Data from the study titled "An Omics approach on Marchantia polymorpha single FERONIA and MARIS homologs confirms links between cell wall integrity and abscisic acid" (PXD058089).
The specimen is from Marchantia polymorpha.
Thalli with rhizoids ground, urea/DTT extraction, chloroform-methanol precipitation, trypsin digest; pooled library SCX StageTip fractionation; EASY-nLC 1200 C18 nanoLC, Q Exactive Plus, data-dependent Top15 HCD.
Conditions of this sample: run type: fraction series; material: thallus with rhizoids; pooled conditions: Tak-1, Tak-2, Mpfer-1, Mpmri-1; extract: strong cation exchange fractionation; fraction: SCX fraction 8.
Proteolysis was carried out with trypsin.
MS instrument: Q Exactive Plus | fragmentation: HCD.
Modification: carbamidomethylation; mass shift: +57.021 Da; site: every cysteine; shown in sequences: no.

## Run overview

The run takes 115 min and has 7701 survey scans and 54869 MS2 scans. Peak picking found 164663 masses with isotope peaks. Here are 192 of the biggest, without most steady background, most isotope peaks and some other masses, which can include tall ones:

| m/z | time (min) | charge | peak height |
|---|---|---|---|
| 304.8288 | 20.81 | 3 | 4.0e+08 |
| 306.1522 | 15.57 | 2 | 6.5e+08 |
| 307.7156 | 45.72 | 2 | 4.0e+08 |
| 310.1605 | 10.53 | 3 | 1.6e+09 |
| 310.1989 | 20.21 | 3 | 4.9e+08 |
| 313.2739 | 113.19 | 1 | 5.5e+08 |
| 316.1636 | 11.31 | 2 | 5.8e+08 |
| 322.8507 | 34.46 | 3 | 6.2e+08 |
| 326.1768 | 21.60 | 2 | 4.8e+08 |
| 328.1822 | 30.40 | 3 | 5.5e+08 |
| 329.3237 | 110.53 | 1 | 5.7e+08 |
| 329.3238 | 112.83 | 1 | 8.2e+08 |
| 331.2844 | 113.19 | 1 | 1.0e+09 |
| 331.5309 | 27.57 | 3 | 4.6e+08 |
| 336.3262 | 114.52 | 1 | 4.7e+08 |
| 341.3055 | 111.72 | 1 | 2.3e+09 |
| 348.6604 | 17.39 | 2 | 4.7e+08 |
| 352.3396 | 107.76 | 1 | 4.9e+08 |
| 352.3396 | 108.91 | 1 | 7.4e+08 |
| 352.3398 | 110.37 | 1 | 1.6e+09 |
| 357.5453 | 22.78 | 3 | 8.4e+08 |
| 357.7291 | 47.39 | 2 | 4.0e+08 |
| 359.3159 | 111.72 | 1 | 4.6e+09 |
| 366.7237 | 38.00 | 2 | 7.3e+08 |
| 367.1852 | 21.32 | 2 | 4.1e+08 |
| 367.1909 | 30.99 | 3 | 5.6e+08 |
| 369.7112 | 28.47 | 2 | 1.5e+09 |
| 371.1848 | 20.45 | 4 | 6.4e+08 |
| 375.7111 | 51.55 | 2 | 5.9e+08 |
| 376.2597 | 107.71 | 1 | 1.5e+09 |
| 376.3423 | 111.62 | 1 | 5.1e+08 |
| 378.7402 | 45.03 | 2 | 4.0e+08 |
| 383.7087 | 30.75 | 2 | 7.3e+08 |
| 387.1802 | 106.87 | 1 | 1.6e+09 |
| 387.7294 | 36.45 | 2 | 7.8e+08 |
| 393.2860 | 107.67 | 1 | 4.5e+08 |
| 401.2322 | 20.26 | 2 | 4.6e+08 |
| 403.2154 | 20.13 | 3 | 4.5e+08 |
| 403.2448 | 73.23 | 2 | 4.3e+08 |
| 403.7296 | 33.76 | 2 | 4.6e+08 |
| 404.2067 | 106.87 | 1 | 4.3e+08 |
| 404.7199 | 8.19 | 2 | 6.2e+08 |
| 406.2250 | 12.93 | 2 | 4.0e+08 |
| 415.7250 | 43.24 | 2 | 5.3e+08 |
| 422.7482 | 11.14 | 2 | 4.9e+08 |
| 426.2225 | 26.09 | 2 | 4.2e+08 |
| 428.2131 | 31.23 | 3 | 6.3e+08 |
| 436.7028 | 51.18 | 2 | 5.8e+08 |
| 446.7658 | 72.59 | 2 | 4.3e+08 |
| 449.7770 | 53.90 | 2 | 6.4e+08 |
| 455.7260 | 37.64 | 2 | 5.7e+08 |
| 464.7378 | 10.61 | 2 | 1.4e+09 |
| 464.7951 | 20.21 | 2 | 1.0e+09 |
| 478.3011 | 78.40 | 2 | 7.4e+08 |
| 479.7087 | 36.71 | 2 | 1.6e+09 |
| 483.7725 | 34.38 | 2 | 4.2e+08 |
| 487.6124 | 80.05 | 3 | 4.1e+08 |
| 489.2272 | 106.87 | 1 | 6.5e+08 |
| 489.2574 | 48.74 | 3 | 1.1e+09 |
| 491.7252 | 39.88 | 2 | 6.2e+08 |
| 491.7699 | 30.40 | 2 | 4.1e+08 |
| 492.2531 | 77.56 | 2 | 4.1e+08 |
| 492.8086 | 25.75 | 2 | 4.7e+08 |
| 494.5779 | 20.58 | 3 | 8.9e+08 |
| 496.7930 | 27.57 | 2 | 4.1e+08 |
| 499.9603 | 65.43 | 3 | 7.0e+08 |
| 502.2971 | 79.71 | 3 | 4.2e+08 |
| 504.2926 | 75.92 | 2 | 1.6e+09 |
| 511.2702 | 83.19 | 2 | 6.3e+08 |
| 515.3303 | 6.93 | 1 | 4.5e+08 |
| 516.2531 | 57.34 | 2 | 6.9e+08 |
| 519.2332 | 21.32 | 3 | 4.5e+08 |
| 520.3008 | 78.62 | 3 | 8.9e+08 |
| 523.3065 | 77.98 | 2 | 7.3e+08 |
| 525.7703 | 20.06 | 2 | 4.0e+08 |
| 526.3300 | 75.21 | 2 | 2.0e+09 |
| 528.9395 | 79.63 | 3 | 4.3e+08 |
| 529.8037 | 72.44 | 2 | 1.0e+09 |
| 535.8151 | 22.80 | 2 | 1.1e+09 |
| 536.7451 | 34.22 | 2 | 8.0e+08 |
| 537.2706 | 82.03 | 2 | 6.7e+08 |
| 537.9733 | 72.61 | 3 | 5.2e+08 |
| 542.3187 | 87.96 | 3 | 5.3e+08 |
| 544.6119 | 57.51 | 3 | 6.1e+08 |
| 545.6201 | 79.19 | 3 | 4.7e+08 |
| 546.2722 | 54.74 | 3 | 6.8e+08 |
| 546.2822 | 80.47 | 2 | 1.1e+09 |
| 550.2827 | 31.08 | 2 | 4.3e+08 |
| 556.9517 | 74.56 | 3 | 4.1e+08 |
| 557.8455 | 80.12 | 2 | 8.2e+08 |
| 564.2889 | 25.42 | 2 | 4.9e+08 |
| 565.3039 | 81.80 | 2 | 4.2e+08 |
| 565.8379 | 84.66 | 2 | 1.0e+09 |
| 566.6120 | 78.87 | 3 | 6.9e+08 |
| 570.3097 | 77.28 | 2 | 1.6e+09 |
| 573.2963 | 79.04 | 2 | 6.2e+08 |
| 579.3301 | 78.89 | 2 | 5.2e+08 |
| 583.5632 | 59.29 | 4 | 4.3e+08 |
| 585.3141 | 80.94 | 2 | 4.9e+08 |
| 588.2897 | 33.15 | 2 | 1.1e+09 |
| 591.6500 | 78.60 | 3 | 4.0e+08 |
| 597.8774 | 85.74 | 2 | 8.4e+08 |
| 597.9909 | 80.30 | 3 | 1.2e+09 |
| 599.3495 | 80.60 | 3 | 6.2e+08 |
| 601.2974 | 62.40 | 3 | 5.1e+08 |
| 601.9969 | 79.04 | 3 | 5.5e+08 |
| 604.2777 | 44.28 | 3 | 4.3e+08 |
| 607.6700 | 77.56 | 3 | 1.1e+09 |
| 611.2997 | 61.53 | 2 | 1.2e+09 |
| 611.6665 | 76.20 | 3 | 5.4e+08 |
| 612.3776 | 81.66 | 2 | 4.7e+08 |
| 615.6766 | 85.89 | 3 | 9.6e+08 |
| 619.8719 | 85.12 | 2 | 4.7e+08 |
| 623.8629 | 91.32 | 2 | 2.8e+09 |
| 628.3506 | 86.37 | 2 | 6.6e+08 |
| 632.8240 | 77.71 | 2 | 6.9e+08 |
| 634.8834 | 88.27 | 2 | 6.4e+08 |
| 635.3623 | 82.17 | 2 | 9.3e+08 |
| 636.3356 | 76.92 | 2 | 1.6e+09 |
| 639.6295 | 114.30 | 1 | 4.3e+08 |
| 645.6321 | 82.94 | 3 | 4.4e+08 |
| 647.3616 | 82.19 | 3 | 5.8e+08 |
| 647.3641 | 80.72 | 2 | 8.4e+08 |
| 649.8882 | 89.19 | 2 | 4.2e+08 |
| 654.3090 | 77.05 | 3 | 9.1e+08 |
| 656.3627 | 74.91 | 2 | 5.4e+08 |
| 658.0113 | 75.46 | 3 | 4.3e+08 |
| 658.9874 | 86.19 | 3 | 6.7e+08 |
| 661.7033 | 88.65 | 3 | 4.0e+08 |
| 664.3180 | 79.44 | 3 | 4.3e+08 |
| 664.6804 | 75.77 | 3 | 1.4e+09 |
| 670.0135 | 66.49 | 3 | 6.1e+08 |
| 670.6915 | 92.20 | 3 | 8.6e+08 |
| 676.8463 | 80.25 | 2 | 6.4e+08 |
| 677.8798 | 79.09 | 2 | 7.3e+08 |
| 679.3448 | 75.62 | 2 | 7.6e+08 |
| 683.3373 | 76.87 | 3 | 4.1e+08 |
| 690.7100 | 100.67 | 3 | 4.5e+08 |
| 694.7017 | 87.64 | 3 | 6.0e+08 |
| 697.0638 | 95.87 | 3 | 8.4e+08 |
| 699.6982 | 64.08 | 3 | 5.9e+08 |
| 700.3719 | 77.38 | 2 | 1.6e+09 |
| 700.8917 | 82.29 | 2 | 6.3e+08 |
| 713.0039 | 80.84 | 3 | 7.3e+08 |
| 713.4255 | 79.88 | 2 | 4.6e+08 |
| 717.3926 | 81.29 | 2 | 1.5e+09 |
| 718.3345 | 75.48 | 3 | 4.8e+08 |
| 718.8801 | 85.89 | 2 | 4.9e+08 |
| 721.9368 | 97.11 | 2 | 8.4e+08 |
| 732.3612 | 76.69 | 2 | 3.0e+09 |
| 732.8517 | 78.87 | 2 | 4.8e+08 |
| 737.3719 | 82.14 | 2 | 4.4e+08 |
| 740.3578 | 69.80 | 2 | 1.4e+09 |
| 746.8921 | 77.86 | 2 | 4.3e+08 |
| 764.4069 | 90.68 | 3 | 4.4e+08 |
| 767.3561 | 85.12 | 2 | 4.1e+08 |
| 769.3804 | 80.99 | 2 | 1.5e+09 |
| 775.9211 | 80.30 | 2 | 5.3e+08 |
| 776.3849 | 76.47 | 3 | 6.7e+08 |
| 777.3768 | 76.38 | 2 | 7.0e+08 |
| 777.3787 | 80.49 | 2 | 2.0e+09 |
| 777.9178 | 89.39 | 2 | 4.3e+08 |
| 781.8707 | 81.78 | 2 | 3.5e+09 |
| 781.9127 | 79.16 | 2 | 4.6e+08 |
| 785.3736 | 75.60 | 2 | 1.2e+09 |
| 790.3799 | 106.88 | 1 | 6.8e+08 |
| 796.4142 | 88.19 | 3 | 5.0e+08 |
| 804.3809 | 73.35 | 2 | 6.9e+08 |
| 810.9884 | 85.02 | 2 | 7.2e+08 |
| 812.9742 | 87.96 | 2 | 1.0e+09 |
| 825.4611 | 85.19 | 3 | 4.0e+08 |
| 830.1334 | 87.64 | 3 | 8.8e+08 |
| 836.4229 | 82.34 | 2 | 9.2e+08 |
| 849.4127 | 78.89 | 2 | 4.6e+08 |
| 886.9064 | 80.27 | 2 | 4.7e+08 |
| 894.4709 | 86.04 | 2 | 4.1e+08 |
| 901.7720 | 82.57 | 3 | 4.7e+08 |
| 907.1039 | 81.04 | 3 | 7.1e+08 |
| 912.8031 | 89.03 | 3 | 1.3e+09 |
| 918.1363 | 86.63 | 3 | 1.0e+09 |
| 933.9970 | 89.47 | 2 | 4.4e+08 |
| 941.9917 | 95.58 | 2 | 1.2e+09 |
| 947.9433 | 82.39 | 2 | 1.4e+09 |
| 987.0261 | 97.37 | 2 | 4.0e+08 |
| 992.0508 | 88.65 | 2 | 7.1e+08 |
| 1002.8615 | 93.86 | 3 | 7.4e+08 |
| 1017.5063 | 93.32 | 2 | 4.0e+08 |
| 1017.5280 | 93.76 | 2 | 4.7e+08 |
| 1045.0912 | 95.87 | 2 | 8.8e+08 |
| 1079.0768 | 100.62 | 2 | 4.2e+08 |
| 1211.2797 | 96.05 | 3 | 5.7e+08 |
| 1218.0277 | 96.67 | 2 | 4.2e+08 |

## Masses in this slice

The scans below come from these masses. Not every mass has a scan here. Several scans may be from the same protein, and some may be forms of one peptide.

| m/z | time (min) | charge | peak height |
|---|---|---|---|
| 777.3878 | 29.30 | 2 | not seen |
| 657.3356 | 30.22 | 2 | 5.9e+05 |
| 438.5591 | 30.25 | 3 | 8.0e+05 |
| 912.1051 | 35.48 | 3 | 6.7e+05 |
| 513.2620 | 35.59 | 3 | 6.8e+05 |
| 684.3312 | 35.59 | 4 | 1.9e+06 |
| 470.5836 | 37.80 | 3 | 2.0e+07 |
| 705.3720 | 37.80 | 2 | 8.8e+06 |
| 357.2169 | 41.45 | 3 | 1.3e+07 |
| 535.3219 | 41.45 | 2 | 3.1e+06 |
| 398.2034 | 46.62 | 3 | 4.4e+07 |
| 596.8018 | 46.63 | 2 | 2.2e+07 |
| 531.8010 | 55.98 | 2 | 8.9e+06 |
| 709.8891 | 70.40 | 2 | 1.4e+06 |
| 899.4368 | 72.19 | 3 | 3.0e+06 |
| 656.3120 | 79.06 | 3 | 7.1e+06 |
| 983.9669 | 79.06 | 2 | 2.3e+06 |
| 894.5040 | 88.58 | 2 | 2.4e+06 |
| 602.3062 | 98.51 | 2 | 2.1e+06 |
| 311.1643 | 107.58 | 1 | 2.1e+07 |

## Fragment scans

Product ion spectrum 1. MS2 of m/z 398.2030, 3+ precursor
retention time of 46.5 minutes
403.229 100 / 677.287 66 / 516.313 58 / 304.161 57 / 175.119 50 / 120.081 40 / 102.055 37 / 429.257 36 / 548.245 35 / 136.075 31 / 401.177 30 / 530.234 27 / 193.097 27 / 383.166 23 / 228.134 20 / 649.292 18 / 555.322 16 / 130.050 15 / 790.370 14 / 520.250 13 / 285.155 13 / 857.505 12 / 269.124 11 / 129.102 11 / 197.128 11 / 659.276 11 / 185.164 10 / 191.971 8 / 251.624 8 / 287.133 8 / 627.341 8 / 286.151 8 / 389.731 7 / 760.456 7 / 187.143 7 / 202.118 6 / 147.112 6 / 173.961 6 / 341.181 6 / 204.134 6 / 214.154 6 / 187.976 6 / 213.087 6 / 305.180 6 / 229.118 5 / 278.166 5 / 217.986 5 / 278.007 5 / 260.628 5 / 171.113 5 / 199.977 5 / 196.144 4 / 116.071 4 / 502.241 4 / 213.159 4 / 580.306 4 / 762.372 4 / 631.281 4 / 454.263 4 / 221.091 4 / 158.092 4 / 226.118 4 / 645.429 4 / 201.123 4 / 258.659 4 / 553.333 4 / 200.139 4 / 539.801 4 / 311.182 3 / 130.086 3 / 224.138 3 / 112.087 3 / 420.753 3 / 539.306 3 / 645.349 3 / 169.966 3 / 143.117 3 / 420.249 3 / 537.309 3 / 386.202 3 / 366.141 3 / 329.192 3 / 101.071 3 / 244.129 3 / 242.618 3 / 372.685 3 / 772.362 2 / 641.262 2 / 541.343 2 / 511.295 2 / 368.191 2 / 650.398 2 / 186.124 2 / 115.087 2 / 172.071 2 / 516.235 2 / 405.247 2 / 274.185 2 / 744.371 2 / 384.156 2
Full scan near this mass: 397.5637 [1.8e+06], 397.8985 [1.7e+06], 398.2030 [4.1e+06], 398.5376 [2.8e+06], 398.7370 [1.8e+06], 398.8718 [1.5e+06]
Peptide call: ERDFELVER, probability 99%
Identified fragments: 102.055: a1, 112.087: imm(R-NH3), 120.081: imm(F), 158.092: y1-NH3, 175.119: y1, 185.164: internal LV-CO, 201.123: internal VE-CO, 202.118: y3^2, 213.159: internal LV, 229.118: internal VE, 258.659: y4^2, 269.124: b2-NH3, 286.151: b2, 287.133: y2-NH3, 304.161: y2, 383.166: b3-H2O, 386.202: y3-NH3, 401.177: b3, 403.229: y3, 516.313: y4, 520.250: a4, 530.234: b4-H2O, 548.245: b4, 627.341: y5-H2O, 645.349: y5, 649.292: a5, 659.276: b5-H2O, 677.287: b5, 762.372: a6, 772.362: b6-H2O, 790.370: b6
Probably co-isolated: IGYPDKIVTGK [z=3] - 147.112: y1, 171.113: b2, 204.134: y2, 305.180: y3, 645.429: y6, 760.456: y7, 857.505: y8

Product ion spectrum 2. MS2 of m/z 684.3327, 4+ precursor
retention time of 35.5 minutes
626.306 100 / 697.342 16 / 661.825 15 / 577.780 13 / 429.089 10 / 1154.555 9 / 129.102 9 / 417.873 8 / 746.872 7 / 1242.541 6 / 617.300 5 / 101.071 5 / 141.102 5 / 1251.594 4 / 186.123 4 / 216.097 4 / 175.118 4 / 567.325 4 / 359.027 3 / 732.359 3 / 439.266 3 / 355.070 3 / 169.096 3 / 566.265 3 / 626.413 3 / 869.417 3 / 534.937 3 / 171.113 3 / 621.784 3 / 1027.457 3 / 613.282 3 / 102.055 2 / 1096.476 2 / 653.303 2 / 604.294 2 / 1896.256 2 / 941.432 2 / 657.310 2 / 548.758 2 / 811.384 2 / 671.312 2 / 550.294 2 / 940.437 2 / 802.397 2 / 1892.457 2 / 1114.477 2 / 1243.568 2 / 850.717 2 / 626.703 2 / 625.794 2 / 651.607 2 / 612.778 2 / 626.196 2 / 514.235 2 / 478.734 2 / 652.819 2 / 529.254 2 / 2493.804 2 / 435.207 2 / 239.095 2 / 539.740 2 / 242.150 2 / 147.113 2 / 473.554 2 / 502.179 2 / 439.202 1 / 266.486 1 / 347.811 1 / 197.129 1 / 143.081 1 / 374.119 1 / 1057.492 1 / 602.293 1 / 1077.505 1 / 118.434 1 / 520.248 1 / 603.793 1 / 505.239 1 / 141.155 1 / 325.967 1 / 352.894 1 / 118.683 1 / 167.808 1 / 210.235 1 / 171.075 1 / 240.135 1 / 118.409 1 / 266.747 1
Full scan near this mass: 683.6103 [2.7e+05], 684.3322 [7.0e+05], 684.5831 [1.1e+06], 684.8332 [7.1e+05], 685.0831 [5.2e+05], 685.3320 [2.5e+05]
Peptide call: GKGPVQDEESSQVAAPPTSHQTQAER, probability 99%
Identified fragments: 101.071: imm(Q), 102.055: imm(E), 143.081: internal AA, 169.096: b2-NH3, 171.113: internal VA, 175.118: y1, 186.123: b2, 197.129: internal PV, 216.097: internal SQ, 240.135: internal AAP, 242.150: internal VAA, 374.119: internal DEE, 417.873: y11^3, 435.207: y7^2, 439.266: b5, 478.734: y8^2, 502.179: internal QDEE, 505.239: b10-H2O^2, 514.235: b10^2, 520.248: y9-H2O^2, 529.254: y9^2, 548.758: b11-H2O^2, 550.294: b6-NH3, 567.325: b6, 577.780: y10^2, 604.294: y5, 612.778: b12-H2O^2, 613.282: b12-NH3^2, 617.300: y11-H2O^2, 621.784: b12^2, 626.306: y11^2, 652.819: y12-H2O^2, 653.303: y12-NH3^2, 661.825: y12^2, 671.312: b13^2, 697.342: y13^2, 732.359: y6, 746.872: y14^2, 802.397: y15-NH3^2, 811.384: b8, 869.417: y7, 940.437: b9, 941.432: b9+i, 1027.457: b10, 1057.492: y9, 1096.476: b11-H2O, 1154.555: y10, 1242.541: b12, 1251.594: y11

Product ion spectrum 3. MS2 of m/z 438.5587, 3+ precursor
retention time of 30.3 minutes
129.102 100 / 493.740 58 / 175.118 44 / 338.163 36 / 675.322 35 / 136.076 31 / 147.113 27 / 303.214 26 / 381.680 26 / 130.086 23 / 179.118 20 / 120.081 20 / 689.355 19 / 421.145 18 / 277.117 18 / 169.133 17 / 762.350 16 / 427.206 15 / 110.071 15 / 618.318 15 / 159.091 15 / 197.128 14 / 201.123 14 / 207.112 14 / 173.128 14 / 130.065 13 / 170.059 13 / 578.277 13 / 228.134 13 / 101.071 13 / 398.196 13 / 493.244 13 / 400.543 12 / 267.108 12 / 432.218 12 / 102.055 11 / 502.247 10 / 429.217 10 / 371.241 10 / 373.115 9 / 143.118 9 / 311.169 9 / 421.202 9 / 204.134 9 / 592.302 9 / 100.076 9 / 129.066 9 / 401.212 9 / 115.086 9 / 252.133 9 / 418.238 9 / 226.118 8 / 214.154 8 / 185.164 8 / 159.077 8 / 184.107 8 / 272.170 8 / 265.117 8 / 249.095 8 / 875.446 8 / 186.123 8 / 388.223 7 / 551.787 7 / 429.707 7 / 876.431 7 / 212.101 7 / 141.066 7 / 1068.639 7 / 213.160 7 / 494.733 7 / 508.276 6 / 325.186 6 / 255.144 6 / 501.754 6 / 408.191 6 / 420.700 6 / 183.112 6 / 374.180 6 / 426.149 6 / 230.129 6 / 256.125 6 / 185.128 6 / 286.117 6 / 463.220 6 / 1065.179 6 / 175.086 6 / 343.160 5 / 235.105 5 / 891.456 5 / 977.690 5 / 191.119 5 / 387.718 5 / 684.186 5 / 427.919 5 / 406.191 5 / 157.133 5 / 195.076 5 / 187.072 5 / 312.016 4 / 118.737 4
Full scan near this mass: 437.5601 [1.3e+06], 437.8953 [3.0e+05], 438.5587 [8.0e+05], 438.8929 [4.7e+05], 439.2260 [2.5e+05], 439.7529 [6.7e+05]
Peptide call: NPVQLSPCDKR, probability 99%
Identified fragments: 101.071: imm(Q), 175.118: y1, 184.107: a2, 195.076: b2-NH3, 212.101: b2, 303.214: y2, 311.169: b3, 325.186: internal PVQ, 338.163: y5^2, 373.115: internal PCD, 381.680: y6^2, 400.543: y10^3, 401.212: y3-NH3, 418.238: y3, 429.217: y7-H2O^2, 429.707: y7-NH3^2, 493.244: y8-H2O^2, 493.740: y8-NH3^2, 502.247: y8^2, 551.787: y9^2, 578.277: y4, 675.322: y5, 762.350: y6, 875.446: y7

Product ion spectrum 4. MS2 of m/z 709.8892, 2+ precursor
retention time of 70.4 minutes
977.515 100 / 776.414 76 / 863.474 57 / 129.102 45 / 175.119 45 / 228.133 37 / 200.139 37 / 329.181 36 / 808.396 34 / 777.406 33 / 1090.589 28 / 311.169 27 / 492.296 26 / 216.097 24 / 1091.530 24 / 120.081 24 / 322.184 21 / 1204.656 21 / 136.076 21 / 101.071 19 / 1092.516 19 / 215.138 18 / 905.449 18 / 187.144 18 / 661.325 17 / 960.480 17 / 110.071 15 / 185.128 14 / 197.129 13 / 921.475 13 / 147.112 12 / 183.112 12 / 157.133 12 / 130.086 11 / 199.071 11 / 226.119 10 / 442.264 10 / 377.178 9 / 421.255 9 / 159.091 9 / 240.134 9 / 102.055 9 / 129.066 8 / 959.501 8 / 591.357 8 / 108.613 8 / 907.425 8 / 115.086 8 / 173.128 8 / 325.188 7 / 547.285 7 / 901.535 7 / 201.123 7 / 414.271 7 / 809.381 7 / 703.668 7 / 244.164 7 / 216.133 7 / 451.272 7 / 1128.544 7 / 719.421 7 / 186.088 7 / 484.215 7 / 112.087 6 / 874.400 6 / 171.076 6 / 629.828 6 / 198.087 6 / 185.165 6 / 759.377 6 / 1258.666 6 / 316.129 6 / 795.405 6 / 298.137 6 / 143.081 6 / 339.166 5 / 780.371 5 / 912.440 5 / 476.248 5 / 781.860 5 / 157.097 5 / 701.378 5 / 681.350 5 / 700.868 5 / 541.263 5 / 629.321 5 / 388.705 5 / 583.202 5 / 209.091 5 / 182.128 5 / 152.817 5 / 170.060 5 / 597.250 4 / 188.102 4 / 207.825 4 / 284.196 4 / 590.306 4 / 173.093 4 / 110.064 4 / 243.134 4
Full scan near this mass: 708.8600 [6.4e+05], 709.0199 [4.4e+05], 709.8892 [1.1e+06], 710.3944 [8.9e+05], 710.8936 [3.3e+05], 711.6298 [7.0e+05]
Peptide call: LTNLNSGQVAVFR, probability 99%
Identified fragments: 101.071: imm(Q), 112.087: imm(R-NH3), 120.081: imm(F), 175.119: y1, 187.144: a2, 197.129: b2-H2O, 215.138: b2, 311.169: b3-H2O, 322.184: y2, 329.181: b3, 414.271: a4, 421.255: y3, 442.264: b4, 492.296: y4, 591.357: y5, 701.378: parent-NH3^2, 719.421: y6, 863.474: y8, 959.501: y9-H2O, 960.480: y9-NH3, 977.515: y9, 1090.589: y10, 1204.656: y11

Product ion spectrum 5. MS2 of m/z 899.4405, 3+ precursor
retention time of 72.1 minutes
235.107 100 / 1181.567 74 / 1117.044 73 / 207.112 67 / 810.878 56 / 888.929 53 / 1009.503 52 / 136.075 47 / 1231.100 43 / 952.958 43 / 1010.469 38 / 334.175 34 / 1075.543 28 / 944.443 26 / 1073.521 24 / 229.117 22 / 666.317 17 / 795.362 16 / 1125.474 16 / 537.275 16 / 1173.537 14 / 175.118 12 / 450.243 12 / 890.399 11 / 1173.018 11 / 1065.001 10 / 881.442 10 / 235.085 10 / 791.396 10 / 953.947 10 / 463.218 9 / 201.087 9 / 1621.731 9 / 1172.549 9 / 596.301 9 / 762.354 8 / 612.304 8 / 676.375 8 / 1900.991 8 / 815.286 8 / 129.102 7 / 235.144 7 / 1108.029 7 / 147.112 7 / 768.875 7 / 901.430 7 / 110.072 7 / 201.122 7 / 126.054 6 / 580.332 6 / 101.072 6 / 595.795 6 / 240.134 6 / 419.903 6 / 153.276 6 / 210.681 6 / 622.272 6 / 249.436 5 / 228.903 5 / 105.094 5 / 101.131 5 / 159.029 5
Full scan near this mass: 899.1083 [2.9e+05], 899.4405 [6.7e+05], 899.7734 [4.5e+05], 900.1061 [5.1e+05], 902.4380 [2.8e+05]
Peptide call: AYVESQLQRPPTSLDSQEESGAFR picked at isotope +1, probability 99%
Identified fragments: 101.072: imm(Q), 136.075: imm(Y), 175.118: y1, 201.122: internal SL, 207.112: a2, 229.117: internal VE, 235.107: b2, 334.175: b3, 450.243: y4, 463.218: b4, 537.275: y5, 666.317: y6, 762.354: y14^2, 791.396: b7, 795.362: y7, 810.878: y15^2, 888.929: y16^2, 901.430: b8-H2O, 944.443: y17-NH3^2, 952.958: y17^2, 1009.503: y18^2, 1010.469: y9, 1065.001: y19-NH3^2, 1073.521: y19^2, 1075.543: b9, 1108.029: y20-H2O^2, 1117.044: y20^2, 1125.474: y10, 1172.549: y21-H2O^2, 1181.567: y21^2, 1231.100: y22^2

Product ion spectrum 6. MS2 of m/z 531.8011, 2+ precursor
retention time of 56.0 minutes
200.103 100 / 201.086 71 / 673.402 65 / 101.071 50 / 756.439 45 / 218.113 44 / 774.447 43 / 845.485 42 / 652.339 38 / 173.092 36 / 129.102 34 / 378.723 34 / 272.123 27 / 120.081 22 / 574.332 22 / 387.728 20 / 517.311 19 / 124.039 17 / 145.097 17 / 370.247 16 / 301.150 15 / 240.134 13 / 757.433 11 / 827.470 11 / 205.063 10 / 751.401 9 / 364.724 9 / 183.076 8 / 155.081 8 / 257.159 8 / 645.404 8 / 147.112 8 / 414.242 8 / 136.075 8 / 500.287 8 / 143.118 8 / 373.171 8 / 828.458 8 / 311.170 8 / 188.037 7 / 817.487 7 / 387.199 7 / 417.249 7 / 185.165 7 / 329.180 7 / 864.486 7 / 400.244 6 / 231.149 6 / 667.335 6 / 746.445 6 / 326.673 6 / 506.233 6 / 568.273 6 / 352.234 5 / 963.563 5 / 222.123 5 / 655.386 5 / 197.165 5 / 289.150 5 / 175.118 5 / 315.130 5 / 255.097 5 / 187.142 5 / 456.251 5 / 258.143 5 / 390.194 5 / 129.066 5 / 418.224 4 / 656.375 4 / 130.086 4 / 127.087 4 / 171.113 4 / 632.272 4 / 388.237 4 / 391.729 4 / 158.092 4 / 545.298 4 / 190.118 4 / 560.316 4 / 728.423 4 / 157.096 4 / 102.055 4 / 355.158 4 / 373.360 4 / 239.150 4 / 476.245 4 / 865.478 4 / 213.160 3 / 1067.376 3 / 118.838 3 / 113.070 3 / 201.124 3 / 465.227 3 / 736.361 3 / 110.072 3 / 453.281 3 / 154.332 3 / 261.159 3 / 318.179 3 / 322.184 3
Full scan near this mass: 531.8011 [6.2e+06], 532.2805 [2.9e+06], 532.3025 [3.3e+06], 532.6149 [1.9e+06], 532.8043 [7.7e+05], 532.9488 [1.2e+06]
Peptide call: KQLFGVTAQA, probability 99%
Identified fragments: 101.071: imm(Q), 120.081: imm(F), 129.102: internal GV-CO, 145.097: internal TA-CO, 155.081: internal TA-H2O, 157.096: internal GV, 173.092: internal TA, 200.103: y2-H2O, 201.086: y2-NH3, 201.124: internal VT, 218.113: y2, 239.150: b2-H2O, 240.134: b2-NH3, 257.159: b2, 258.143: internal GVT, 261.159: internal LF, 272.123: y3-NH3, 289.150: y3, 301.150: internal TAQ, 318.179: internal LFG, 329.180: internal GVTA, 352.234: b3-H2O, 370.247: b3, 373.171: y4-NH3, 378.723: b7-H2O^2, 387.728: b7^2, 390.194: y4, 414.242: b8-H2O^2, 417.249: internal LFGV, 500.287: b4-NH3, 517.311: b4, 574.332: b5, 645.404: a6, 655.386: b6-H2O, 656.375: b6-NH3, 673.402: b6, 756.439: b7-H2O, 774.447: b7, 817.487: a8, 827.470: b8-H2O, 828.458: b8-NH3, 845.485: b8
Probably co-isolated: GM(+15.99)AGGEIVIVPHDGVK [z=3] - 147.112: y1, 205.063: b2, 632.272: b7, 652.339: y6, 864.486: y8, 963.563: y9

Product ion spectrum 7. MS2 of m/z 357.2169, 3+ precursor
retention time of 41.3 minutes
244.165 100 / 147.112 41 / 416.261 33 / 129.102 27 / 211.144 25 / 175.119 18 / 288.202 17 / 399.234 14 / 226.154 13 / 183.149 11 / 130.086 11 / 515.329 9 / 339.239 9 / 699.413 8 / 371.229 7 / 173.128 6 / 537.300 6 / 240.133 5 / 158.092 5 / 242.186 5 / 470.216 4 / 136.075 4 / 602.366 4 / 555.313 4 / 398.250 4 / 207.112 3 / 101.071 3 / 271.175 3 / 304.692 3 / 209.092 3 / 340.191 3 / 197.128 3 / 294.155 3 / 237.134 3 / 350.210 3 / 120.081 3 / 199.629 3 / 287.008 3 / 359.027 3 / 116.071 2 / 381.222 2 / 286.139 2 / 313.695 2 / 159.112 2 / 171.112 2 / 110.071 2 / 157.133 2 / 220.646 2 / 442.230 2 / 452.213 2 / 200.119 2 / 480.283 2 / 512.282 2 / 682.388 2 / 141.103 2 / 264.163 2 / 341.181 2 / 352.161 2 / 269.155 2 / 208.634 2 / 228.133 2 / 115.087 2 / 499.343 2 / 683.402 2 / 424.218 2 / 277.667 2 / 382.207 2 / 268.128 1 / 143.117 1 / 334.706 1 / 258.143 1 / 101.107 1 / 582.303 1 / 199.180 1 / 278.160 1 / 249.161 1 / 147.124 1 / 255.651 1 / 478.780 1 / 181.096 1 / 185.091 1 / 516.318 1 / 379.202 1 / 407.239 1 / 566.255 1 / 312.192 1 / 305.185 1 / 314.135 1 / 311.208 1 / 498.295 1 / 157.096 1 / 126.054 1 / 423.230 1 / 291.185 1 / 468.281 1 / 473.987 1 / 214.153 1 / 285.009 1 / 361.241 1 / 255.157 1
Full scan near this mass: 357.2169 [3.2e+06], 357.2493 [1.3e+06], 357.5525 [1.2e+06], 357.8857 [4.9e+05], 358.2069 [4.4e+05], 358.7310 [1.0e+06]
Peptide call: LKEPSVQLR, probability 99%
Identified fragments: 101.071: imm(Q), 101.107: imm(K), 158.092: y1-NH3, 175.119: y1, 200.119: y3-NH3^2, 208.634: y3^2, 242.186: b2, 269.155: b5-H2O^2, 271.175: y2-NH3, 278.160: b5^2, 288.202: y2, 314.135: internal EPS, 350.210: y6^2, 371.229: b3, 398.250: y3-H2O, 399.234: y3-NH3, 416.261: y3, 442.230: internal KEPS, 468.281: b4, 478.780: y8^2, 515.329: y4, 537.300: b5-H2O, 555.313: b5, 602.366: y5, 682.388: y6-NH3, 699.413: y6

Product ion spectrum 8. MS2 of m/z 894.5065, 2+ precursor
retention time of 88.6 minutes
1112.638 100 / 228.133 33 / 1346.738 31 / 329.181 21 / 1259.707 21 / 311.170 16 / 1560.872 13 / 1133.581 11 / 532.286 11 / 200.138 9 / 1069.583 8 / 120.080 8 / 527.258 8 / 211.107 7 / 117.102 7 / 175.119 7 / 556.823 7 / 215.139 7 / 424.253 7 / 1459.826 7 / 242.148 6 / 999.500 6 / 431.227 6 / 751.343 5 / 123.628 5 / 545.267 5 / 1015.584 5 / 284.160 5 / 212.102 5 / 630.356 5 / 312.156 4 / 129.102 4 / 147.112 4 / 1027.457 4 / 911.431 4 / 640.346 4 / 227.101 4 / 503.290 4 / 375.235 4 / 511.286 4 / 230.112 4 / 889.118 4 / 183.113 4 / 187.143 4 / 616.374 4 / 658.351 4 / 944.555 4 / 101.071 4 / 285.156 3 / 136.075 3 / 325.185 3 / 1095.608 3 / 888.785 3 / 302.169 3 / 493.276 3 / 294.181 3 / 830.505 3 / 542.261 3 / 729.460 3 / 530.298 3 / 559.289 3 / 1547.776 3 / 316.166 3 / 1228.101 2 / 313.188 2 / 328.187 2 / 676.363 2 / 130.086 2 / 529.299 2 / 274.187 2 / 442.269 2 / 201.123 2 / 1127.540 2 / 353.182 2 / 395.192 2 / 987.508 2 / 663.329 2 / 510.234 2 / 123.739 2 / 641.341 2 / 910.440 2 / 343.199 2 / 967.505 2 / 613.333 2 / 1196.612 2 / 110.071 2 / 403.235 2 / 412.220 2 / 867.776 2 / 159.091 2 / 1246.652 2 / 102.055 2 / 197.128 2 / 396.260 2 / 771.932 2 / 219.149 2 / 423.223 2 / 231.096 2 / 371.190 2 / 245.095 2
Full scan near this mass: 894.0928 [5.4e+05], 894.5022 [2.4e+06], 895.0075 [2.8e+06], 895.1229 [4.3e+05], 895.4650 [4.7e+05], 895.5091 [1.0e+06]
Peptide call: VQTLSFPANTLLQTVR, probability 99%
Identified fragments: 101.071: imm(Q), 120.080: imm(F), 175.119: y1, 183.113: internal LS-H2O, 187.143: internal TL-CO, 197.128: internal TL-H2O, 200.138: a2, 201.123: internal LS, 211.107: b2-NH3, 212.102: internal QT-H2O, 215.139: internal TL, 228.133: b2, 230.112: internal QT, 242.148: internal LQ, 274.187: y2, 284.160: internal TLS-H2O, 302.169: internal TLS, 311.170: b3-H2O, 312.156: b3-NH3, 316.166: internal FPA, 325.185: internal QTL-H2O, 329.181: b3, 343.199: internal QTL, 375.235: y3, 424.253: b4-H2O, 442.269: b4, 503.290: y4, 511.286: b5-H2O, 529.299: b5, 556.823: y10^2, 616.374: y5, 630.356: y11^2, 658.351: b6-H2O, 676.363: b6, 729.460: y6, 771.932: y14-H2O^2, 830.505: y7, 944.555: y8, 1015.584: y9, 1095.608: y10-NH3, 1112.638: y10, 1259.707: y11, 1346.738: y12, 1459.826: y13, 1560.872: y14

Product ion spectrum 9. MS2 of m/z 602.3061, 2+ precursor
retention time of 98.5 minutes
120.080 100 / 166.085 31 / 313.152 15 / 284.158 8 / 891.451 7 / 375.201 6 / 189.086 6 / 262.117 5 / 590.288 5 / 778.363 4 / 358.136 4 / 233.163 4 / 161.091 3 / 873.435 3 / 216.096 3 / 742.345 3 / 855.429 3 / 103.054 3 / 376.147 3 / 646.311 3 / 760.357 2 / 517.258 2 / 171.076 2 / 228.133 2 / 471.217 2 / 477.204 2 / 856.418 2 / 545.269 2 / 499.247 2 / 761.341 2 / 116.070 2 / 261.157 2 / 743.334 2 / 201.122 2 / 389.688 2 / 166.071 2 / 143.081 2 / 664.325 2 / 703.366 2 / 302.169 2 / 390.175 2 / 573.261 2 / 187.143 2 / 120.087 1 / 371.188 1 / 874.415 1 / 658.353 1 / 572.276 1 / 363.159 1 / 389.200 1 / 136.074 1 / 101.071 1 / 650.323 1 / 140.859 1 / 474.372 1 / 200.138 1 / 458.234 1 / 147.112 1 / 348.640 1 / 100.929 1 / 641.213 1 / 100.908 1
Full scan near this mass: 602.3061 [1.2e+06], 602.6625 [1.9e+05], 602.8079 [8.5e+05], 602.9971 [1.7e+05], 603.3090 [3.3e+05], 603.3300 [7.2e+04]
Peptide call: STLSQFNLFF, probability 99%
Identified fragments: 101.071: imm(Q), 120.080: imm(F), 161.091: a2, 166.085: y1, 171.076: b2-H2O, 189.086: b2, 200.138: internal NL-CO, 201.122: internal LS, 216.096: internal SQ, 228.133: internal NL, 233.163: internal LF-CO, 261.157: internal LF, 262.117: internal FN, 284.158: b3-H2O, 302.169: b3, 313.152: y2, 371.188: b4-H2O, 375.201: internal FNL, 389.200: b4, 390.175: internal QFN, 477.204: internal SQFN, 499.247: b5-H2O, 517.258: b5, 646.311: b6-H2O, 664.325: b6, 760.357: b7-H2O, 761.341: b7-NH3, 778.363: b7, 873.435: b8-H2O, 891.451: b8

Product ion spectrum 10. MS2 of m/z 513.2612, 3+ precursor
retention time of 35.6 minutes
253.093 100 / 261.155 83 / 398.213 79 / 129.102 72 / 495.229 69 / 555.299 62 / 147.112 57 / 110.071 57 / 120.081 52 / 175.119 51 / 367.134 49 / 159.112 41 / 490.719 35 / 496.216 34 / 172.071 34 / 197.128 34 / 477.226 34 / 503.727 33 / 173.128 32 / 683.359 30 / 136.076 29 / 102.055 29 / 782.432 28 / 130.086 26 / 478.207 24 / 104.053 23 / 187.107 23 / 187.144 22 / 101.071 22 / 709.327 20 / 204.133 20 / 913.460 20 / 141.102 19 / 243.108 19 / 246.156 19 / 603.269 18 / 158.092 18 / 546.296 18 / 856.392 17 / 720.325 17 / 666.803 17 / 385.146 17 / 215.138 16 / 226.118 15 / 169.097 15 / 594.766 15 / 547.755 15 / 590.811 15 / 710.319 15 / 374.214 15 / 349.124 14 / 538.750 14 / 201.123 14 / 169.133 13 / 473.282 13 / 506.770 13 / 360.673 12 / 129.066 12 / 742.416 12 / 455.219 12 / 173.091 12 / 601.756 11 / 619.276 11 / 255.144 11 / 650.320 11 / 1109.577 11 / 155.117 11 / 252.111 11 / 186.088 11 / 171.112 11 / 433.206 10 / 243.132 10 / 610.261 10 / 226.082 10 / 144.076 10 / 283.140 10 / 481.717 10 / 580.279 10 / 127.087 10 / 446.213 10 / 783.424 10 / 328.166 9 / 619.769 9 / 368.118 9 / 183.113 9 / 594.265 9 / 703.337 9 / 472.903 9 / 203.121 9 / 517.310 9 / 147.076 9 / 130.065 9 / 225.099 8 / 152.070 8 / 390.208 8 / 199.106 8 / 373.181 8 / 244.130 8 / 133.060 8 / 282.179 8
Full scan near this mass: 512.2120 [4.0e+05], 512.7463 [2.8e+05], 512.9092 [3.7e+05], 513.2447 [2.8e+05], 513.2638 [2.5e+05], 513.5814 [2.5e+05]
Peptide call: NGANAPVMVHNSVAR picked at isotope +1, probability 98%
Identified fragments: 104.053: imm(M), 110.071: imm(H), 144.076: a2, 158.092: y1-NH3, 172.071: b2, 175.119: y1, 225.099: b3-H2O, 226.082: b3-NH3, 243.108: b3, 246.156: y2, 283.140: internal NAP, 328.166: internal PVM, 506.770: y9^2, 546.296: y5, 555.299: y10^2, 590.811: y11^2, 683.359: y6, 782.432: y7, 913.460: y8, 1109.577: y10

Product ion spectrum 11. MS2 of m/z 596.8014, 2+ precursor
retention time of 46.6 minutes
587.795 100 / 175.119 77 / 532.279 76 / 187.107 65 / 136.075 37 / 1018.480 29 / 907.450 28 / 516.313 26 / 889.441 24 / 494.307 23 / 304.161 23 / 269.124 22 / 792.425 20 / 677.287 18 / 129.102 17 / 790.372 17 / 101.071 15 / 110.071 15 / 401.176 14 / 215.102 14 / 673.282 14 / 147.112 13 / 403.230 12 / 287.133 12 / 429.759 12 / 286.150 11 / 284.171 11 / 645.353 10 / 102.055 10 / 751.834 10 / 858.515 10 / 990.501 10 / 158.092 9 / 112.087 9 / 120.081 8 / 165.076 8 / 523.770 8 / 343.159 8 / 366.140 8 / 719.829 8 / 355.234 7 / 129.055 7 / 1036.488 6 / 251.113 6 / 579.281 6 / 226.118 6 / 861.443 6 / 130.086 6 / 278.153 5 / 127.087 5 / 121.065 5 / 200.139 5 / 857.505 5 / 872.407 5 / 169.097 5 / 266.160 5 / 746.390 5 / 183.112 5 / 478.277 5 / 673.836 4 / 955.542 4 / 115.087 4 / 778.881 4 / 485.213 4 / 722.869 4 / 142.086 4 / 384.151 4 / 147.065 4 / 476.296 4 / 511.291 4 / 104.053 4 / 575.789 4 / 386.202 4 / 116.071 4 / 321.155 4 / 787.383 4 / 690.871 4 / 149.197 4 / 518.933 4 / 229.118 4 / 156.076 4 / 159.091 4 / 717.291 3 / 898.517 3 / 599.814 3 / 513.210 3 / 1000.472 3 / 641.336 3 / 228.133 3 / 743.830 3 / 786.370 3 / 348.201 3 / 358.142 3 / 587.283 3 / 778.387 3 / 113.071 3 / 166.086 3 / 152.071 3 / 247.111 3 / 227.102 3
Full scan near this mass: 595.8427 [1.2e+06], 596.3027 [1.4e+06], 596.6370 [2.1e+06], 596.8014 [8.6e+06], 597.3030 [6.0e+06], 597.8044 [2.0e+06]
The same neutral mass as scan 1, in a different charge state and at about the same time. The peaks in common include that scan's b3, b5, b6, y1, y2, y3, y4 and y5.
Peptide call: ERDFELVER, probability 99%
Identified fragments: 102.055: a1, 112.087: imm(R-NH3), 120.081: imm(F), 158.092: y1-NH3, 175.119: y1, 229.118: internal VE, 269.124: b2-NH3, 286.150: b2, 287.133: y2-NH3, 304.161: y2, 384.151: b3-NH3, 386.202: y3-NH3, 401.176: b3, 403.230: y3, 516.313: y4, 523.770: y8-NH3^2, 532.279: y8^2, 587.795: parent-H2O^2, 645.353: y5, 677.287: b5, 790.372: b6, 792.425: y6, 861.443: a7, 872.407: b7-NH3, 889.441: b7, 907.450: y7, 1000.472: b8-H2O, 1018.480: b8

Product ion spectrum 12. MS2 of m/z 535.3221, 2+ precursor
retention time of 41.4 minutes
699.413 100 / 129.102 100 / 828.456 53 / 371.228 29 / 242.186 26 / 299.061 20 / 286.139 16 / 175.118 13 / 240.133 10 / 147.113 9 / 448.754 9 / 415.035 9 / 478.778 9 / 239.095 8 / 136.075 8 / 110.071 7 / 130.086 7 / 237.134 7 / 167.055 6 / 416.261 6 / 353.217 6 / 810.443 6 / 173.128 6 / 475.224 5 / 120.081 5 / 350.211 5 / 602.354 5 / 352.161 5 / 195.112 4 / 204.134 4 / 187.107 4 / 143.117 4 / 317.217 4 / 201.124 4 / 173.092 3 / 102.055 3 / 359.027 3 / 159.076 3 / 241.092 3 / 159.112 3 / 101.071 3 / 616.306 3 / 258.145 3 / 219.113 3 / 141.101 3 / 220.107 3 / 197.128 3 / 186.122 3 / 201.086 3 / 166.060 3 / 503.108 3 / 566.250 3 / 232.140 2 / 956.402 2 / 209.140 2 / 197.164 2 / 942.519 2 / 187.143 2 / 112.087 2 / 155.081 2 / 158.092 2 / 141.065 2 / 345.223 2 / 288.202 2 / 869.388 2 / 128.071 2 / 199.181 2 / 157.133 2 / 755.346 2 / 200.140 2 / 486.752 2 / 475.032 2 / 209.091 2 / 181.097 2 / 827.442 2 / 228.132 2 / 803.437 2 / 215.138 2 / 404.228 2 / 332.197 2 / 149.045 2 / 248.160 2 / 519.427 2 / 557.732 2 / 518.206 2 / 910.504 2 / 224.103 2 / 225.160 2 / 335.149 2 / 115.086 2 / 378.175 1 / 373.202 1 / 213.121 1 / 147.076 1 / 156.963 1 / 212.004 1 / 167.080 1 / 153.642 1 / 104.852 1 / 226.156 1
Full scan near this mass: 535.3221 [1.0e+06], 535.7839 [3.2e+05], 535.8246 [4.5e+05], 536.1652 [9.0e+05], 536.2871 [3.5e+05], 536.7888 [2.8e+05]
Same neutral mass as scan 7, at another charge and at about the same time. Shared peaks include that scan's b3, y1, y2, y3, y5, y6, y6^2 and y8^2.
Peptide call: LKEPSVQLR, probability 99%
Identified fragments: 101.071: imm(Q), 102.055: imm(E), 112.087: imm(R-NH3), 158.092: y1-NH3, 175.118: y1, 225.160: b2-NH3, 242.186: b2, 288.202: y2, 350.211: y6^2, 353.217: b3-H2O, 371.228: b3, 416.261: y3, 478.778: y8^2, 602.354: y5, 699.413: y6, 810.443: y7-H2O, 828.456: y7

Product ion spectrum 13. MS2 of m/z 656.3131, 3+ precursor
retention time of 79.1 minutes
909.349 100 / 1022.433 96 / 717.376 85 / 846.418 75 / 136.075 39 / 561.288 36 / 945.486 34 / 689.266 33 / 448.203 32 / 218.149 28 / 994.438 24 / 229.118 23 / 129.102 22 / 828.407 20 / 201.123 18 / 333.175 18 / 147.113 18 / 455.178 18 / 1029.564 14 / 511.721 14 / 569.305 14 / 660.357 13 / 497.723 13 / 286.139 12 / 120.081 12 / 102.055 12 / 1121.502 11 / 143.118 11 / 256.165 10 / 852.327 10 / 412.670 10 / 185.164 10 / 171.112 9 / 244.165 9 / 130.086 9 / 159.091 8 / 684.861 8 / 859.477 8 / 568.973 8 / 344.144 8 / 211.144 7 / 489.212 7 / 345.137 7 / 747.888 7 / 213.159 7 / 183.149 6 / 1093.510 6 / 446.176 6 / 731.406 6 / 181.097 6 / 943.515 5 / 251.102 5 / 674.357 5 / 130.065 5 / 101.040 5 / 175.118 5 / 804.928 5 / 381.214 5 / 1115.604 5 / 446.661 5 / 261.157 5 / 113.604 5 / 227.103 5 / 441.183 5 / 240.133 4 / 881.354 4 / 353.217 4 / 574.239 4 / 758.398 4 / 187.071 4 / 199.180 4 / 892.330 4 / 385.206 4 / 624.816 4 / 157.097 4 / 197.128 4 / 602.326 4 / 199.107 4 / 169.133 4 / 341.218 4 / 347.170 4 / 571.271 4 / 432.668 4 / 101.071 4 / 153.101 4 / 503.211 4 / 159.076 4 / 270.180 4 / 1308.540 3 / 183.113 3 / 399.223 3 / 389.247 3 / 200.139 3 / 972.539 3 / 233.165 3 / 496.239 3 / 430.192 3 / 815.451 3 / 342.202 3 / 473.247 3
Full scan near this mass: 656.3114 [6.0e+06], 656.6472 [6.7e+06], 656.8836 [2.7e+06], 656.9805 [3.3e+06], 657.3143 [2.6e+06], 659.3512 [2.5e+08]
Peptide call: CREQDYGLVEGVLDDAK, probability 99%
Identified fragments: 101.071: imm(Q), 102.055: imm(E), 129.102: y1-H2O, 130.086: y1-NH3, 136.075: imm(Y), 143.118: internal GL-CO, 147.113: y1, 157.097: internal GV, 159.076: internal EG-CO, 171.112: internal GL, 185.164: internal LV-CO, 187.071: internal EG, 200.139: y2-H2O, 201.123: y2-NH3, 213.159: internal LV, 218.149: y2, 229.118: internal VE, 270.180: internal GLV, 286.139: internal VEG, 333.175: y3, 342.202: internal LVE, 344.144: internal LDD, 345.137: b5^2, 385.206: internal VEGV, 399.223: internal GLVE, 430.192: y4-H2O, 446.661: b7-NH3^2, 448.203: y4, 455.178: b7^2, 473.247: y9^2, 503.211: b8-NH3^2, 511.721: b8^2, 561.288: y5, 574.239: b4, 660.357: y6, 689.266: b5, 717.376: y7, 828.407: y8-H2O, 846.418: y8, 852.327: b6, 881.354: a7, 892.330: b7-NH3, 909.349: b7, 945.486: y9, 994.438: a8, 1022.433: b8, 1093.510: a9, 1121.502: b9

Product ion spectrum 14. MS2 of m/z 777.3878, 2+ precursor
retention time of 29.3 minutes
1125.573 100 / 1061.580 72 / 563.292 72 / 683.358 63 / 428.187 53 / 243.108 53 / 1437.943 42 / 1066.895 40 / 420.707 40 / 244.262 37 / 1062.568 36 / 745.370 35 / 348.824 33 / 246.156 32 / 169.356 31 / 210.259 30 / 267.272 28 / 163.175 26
Peptide call: NGANAPVM(+15.99)VHNSVAR picked at isotope +1, probability 85%
Identified fragments: 243.108: b3, 246.156: y2, 428.187: b5, 563.292: y10^2, 683.358: y6, 1061.580: y10-CH4SO, 1125.573: y10

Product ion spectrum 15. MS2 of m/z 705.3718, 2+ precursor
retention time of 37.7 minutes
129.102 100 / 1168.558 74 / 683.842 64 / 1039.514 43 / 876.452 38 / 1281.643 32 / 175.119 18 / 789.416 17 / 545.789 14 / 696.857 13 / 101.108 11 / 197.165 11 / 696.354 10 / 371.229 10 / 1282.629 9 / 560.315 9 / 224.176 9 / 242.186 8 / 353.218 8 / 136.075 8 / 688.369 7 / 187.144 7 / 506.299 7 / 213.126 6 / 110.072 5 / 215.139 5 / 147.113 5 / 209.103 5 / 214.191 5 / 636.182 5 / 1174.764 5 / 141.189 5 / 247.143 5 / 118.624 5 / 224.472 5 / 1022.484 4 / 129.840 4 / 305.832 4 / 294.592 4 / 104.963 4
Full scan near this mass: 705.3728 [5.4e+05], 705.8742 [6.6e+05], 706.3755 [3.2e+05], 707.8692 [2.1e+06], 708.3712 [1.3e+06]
Peptide call: KIEYSTQLNASR, probability 99%
Identified fragments: 101.108: a1, 136.075: imm(Y), 175.119: y1, 214.191: a2, 224.176: b2-H2O, 242.186: b2, 353.218: b3-H2O, 371.229: b3, 560.315: y5, 688.369: y6, 696.857: parent-NH3^2, 789.416: y7, 876.452: y8, 1022.484: y9-NH3, 1039.514: y9, 1168.558: y10, 1281.643: y11

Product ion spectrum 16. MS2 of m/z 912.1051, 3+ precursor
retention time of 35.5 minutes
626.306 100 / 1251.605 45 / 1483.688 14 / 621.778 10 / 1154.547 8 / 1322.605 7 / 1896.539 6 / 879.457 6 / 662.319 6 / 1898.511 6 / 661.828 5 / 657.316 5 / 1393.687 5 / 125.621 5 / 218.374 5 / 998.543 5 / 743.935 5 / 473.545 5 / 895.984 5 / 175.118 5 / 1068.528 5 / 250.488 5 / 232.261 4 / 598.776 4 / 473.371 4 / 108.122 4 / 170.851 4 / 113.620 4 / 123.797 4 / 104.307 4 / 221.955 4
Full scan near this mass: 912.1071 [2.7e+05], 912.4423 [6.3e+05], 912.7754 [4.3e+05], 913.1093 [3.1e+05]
The same neutral mass as scan 2, in a different charge state and at about the same time. Shared peaks include scan 2's b12^2, y1, y10, y11, y11^2 and y12^2.
Peptide call: GKGPVQDEESSQVAAPPTSHQTQAER, probability 60%
Identified fragments: 175.118: y1, 621.778: b12^2, 626.306: y11^2, 661.828: y12^2, 662.319: b13-H2O^2, 1154.547: y10, 1251.605: y11, 1393.687: y13, 1483.688: b15

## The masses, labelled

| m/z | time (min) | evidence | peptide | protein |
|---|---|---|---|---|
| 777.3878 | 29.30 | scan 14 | NGANAPVM(+15.99)VHNSVAR picked at isotope +1 | RING-type E3 ubiquitin transferase (A0A2R6XJB6) |
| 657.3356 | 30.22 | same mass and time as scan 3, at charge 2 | NPVQLSPCDKR | Expp1 protein (A0A176VWZ5) |
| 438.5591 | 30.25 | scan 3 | NPVQLSPCDKR | Expp1 protein (A0A176VWZ5) |
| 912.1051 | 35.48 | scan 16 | GKGPVQDEESSQVAAPPTSHQTQAER (uncertain) | RING-type E3 ubiquitin transferase (A0A2R6XJB6), if the peptide is right |
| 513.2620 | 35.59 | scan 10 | NGANAPVMVHNSVAR picked at isotope +1 | RING-type E3 ubiquitin transferase (A0A2R6XJB6) |
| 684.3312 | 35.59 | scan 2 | GKGPVQDEESSQVAAPPTSHQTQAER | RING-type E3 ubiquitin transferase (A0A2R6XJB6) |
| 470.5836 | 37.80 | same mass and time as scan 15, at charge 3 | KIEYSTQLNASR | V-type proton ATPase subunit E (A0A176VF51) |
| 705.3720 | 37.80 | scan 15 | KIEYSTQLNASR | V-type proton ATPase subunit E (A0A176VF51) |
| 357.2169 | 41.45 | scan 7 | LKEPSVQLR | a variant or close relative of V-type proton ATPase subunit E (A0A176VF51) |
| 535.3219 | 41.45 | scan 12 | LKEPSVQLR | a variant or close relative of V-type proton ATPase subunit E (A0A176VF51) |
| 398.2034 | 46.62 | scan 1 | ERDFELVER | V-type proton ATPase subunit E (A0A176VF51) |
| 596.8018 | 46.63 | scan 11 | ERDFELVER | V-type proton ATPase subunit E (A0A176VF51) |
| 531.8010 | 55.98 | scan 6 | KQLFGVTAQA | V-type proton ATPase subunit E (A0A176VF51) |
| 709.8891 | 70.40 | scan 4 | LTNLNSGQVAVFR | Expp1 protein (A0A176VWZ5) |
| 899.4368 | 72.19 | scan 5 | AYVESQLQRPPTSLDSQEESGAFR picked at isotope +1 | RING-type E3 ubiquitin transferase (A0A2R6XJB6) |
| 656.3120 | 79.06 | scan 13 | CREQDYGLVEGVLDDAK | a variant or close relative of V-type proton ATPase subunit E (A0A176VF51) |
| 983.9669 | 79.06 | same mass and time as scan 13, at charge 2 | CREQDYGLVEGVLDDAK | a variant or close relative of V-type proton ATPase subunit E (A0A176VF51) |
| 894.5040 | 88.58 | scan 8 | VQTLSFPANTLLQTVR | RING-type E3 ubiquitin transferase (A0A2R6XJB6) |
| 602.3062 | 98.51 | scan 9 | STLSQFNLFF | Expp1 protein (A0A176VWZ5) |
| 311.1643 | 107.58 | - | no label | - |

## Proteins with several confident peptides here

- Scans 1, 6, 7, 11, 12, 13 and 15: 5 peptides of V-type proton ATPase subunit E (AXG93_2742s1030, A0A176VF51) or of its close relatives.
- Scans 2, 5, 8, 10 and 14: 4 peptides of RING-type E3 ubiquitin transferase (MARPO_0012s0113, A0A2R6XJB6). These scans cover residues 127-141, 298-321, 763-788 and 801-816 of its 1010 residues. Scan 16 may belong here too.
- Scans 3, 4 and 9: 3 peptides of Expp1 protein (AXG93_4620s1530, A0A176VWZ5). These scans cover residues 66-89 and 237-246 of its 246 residues.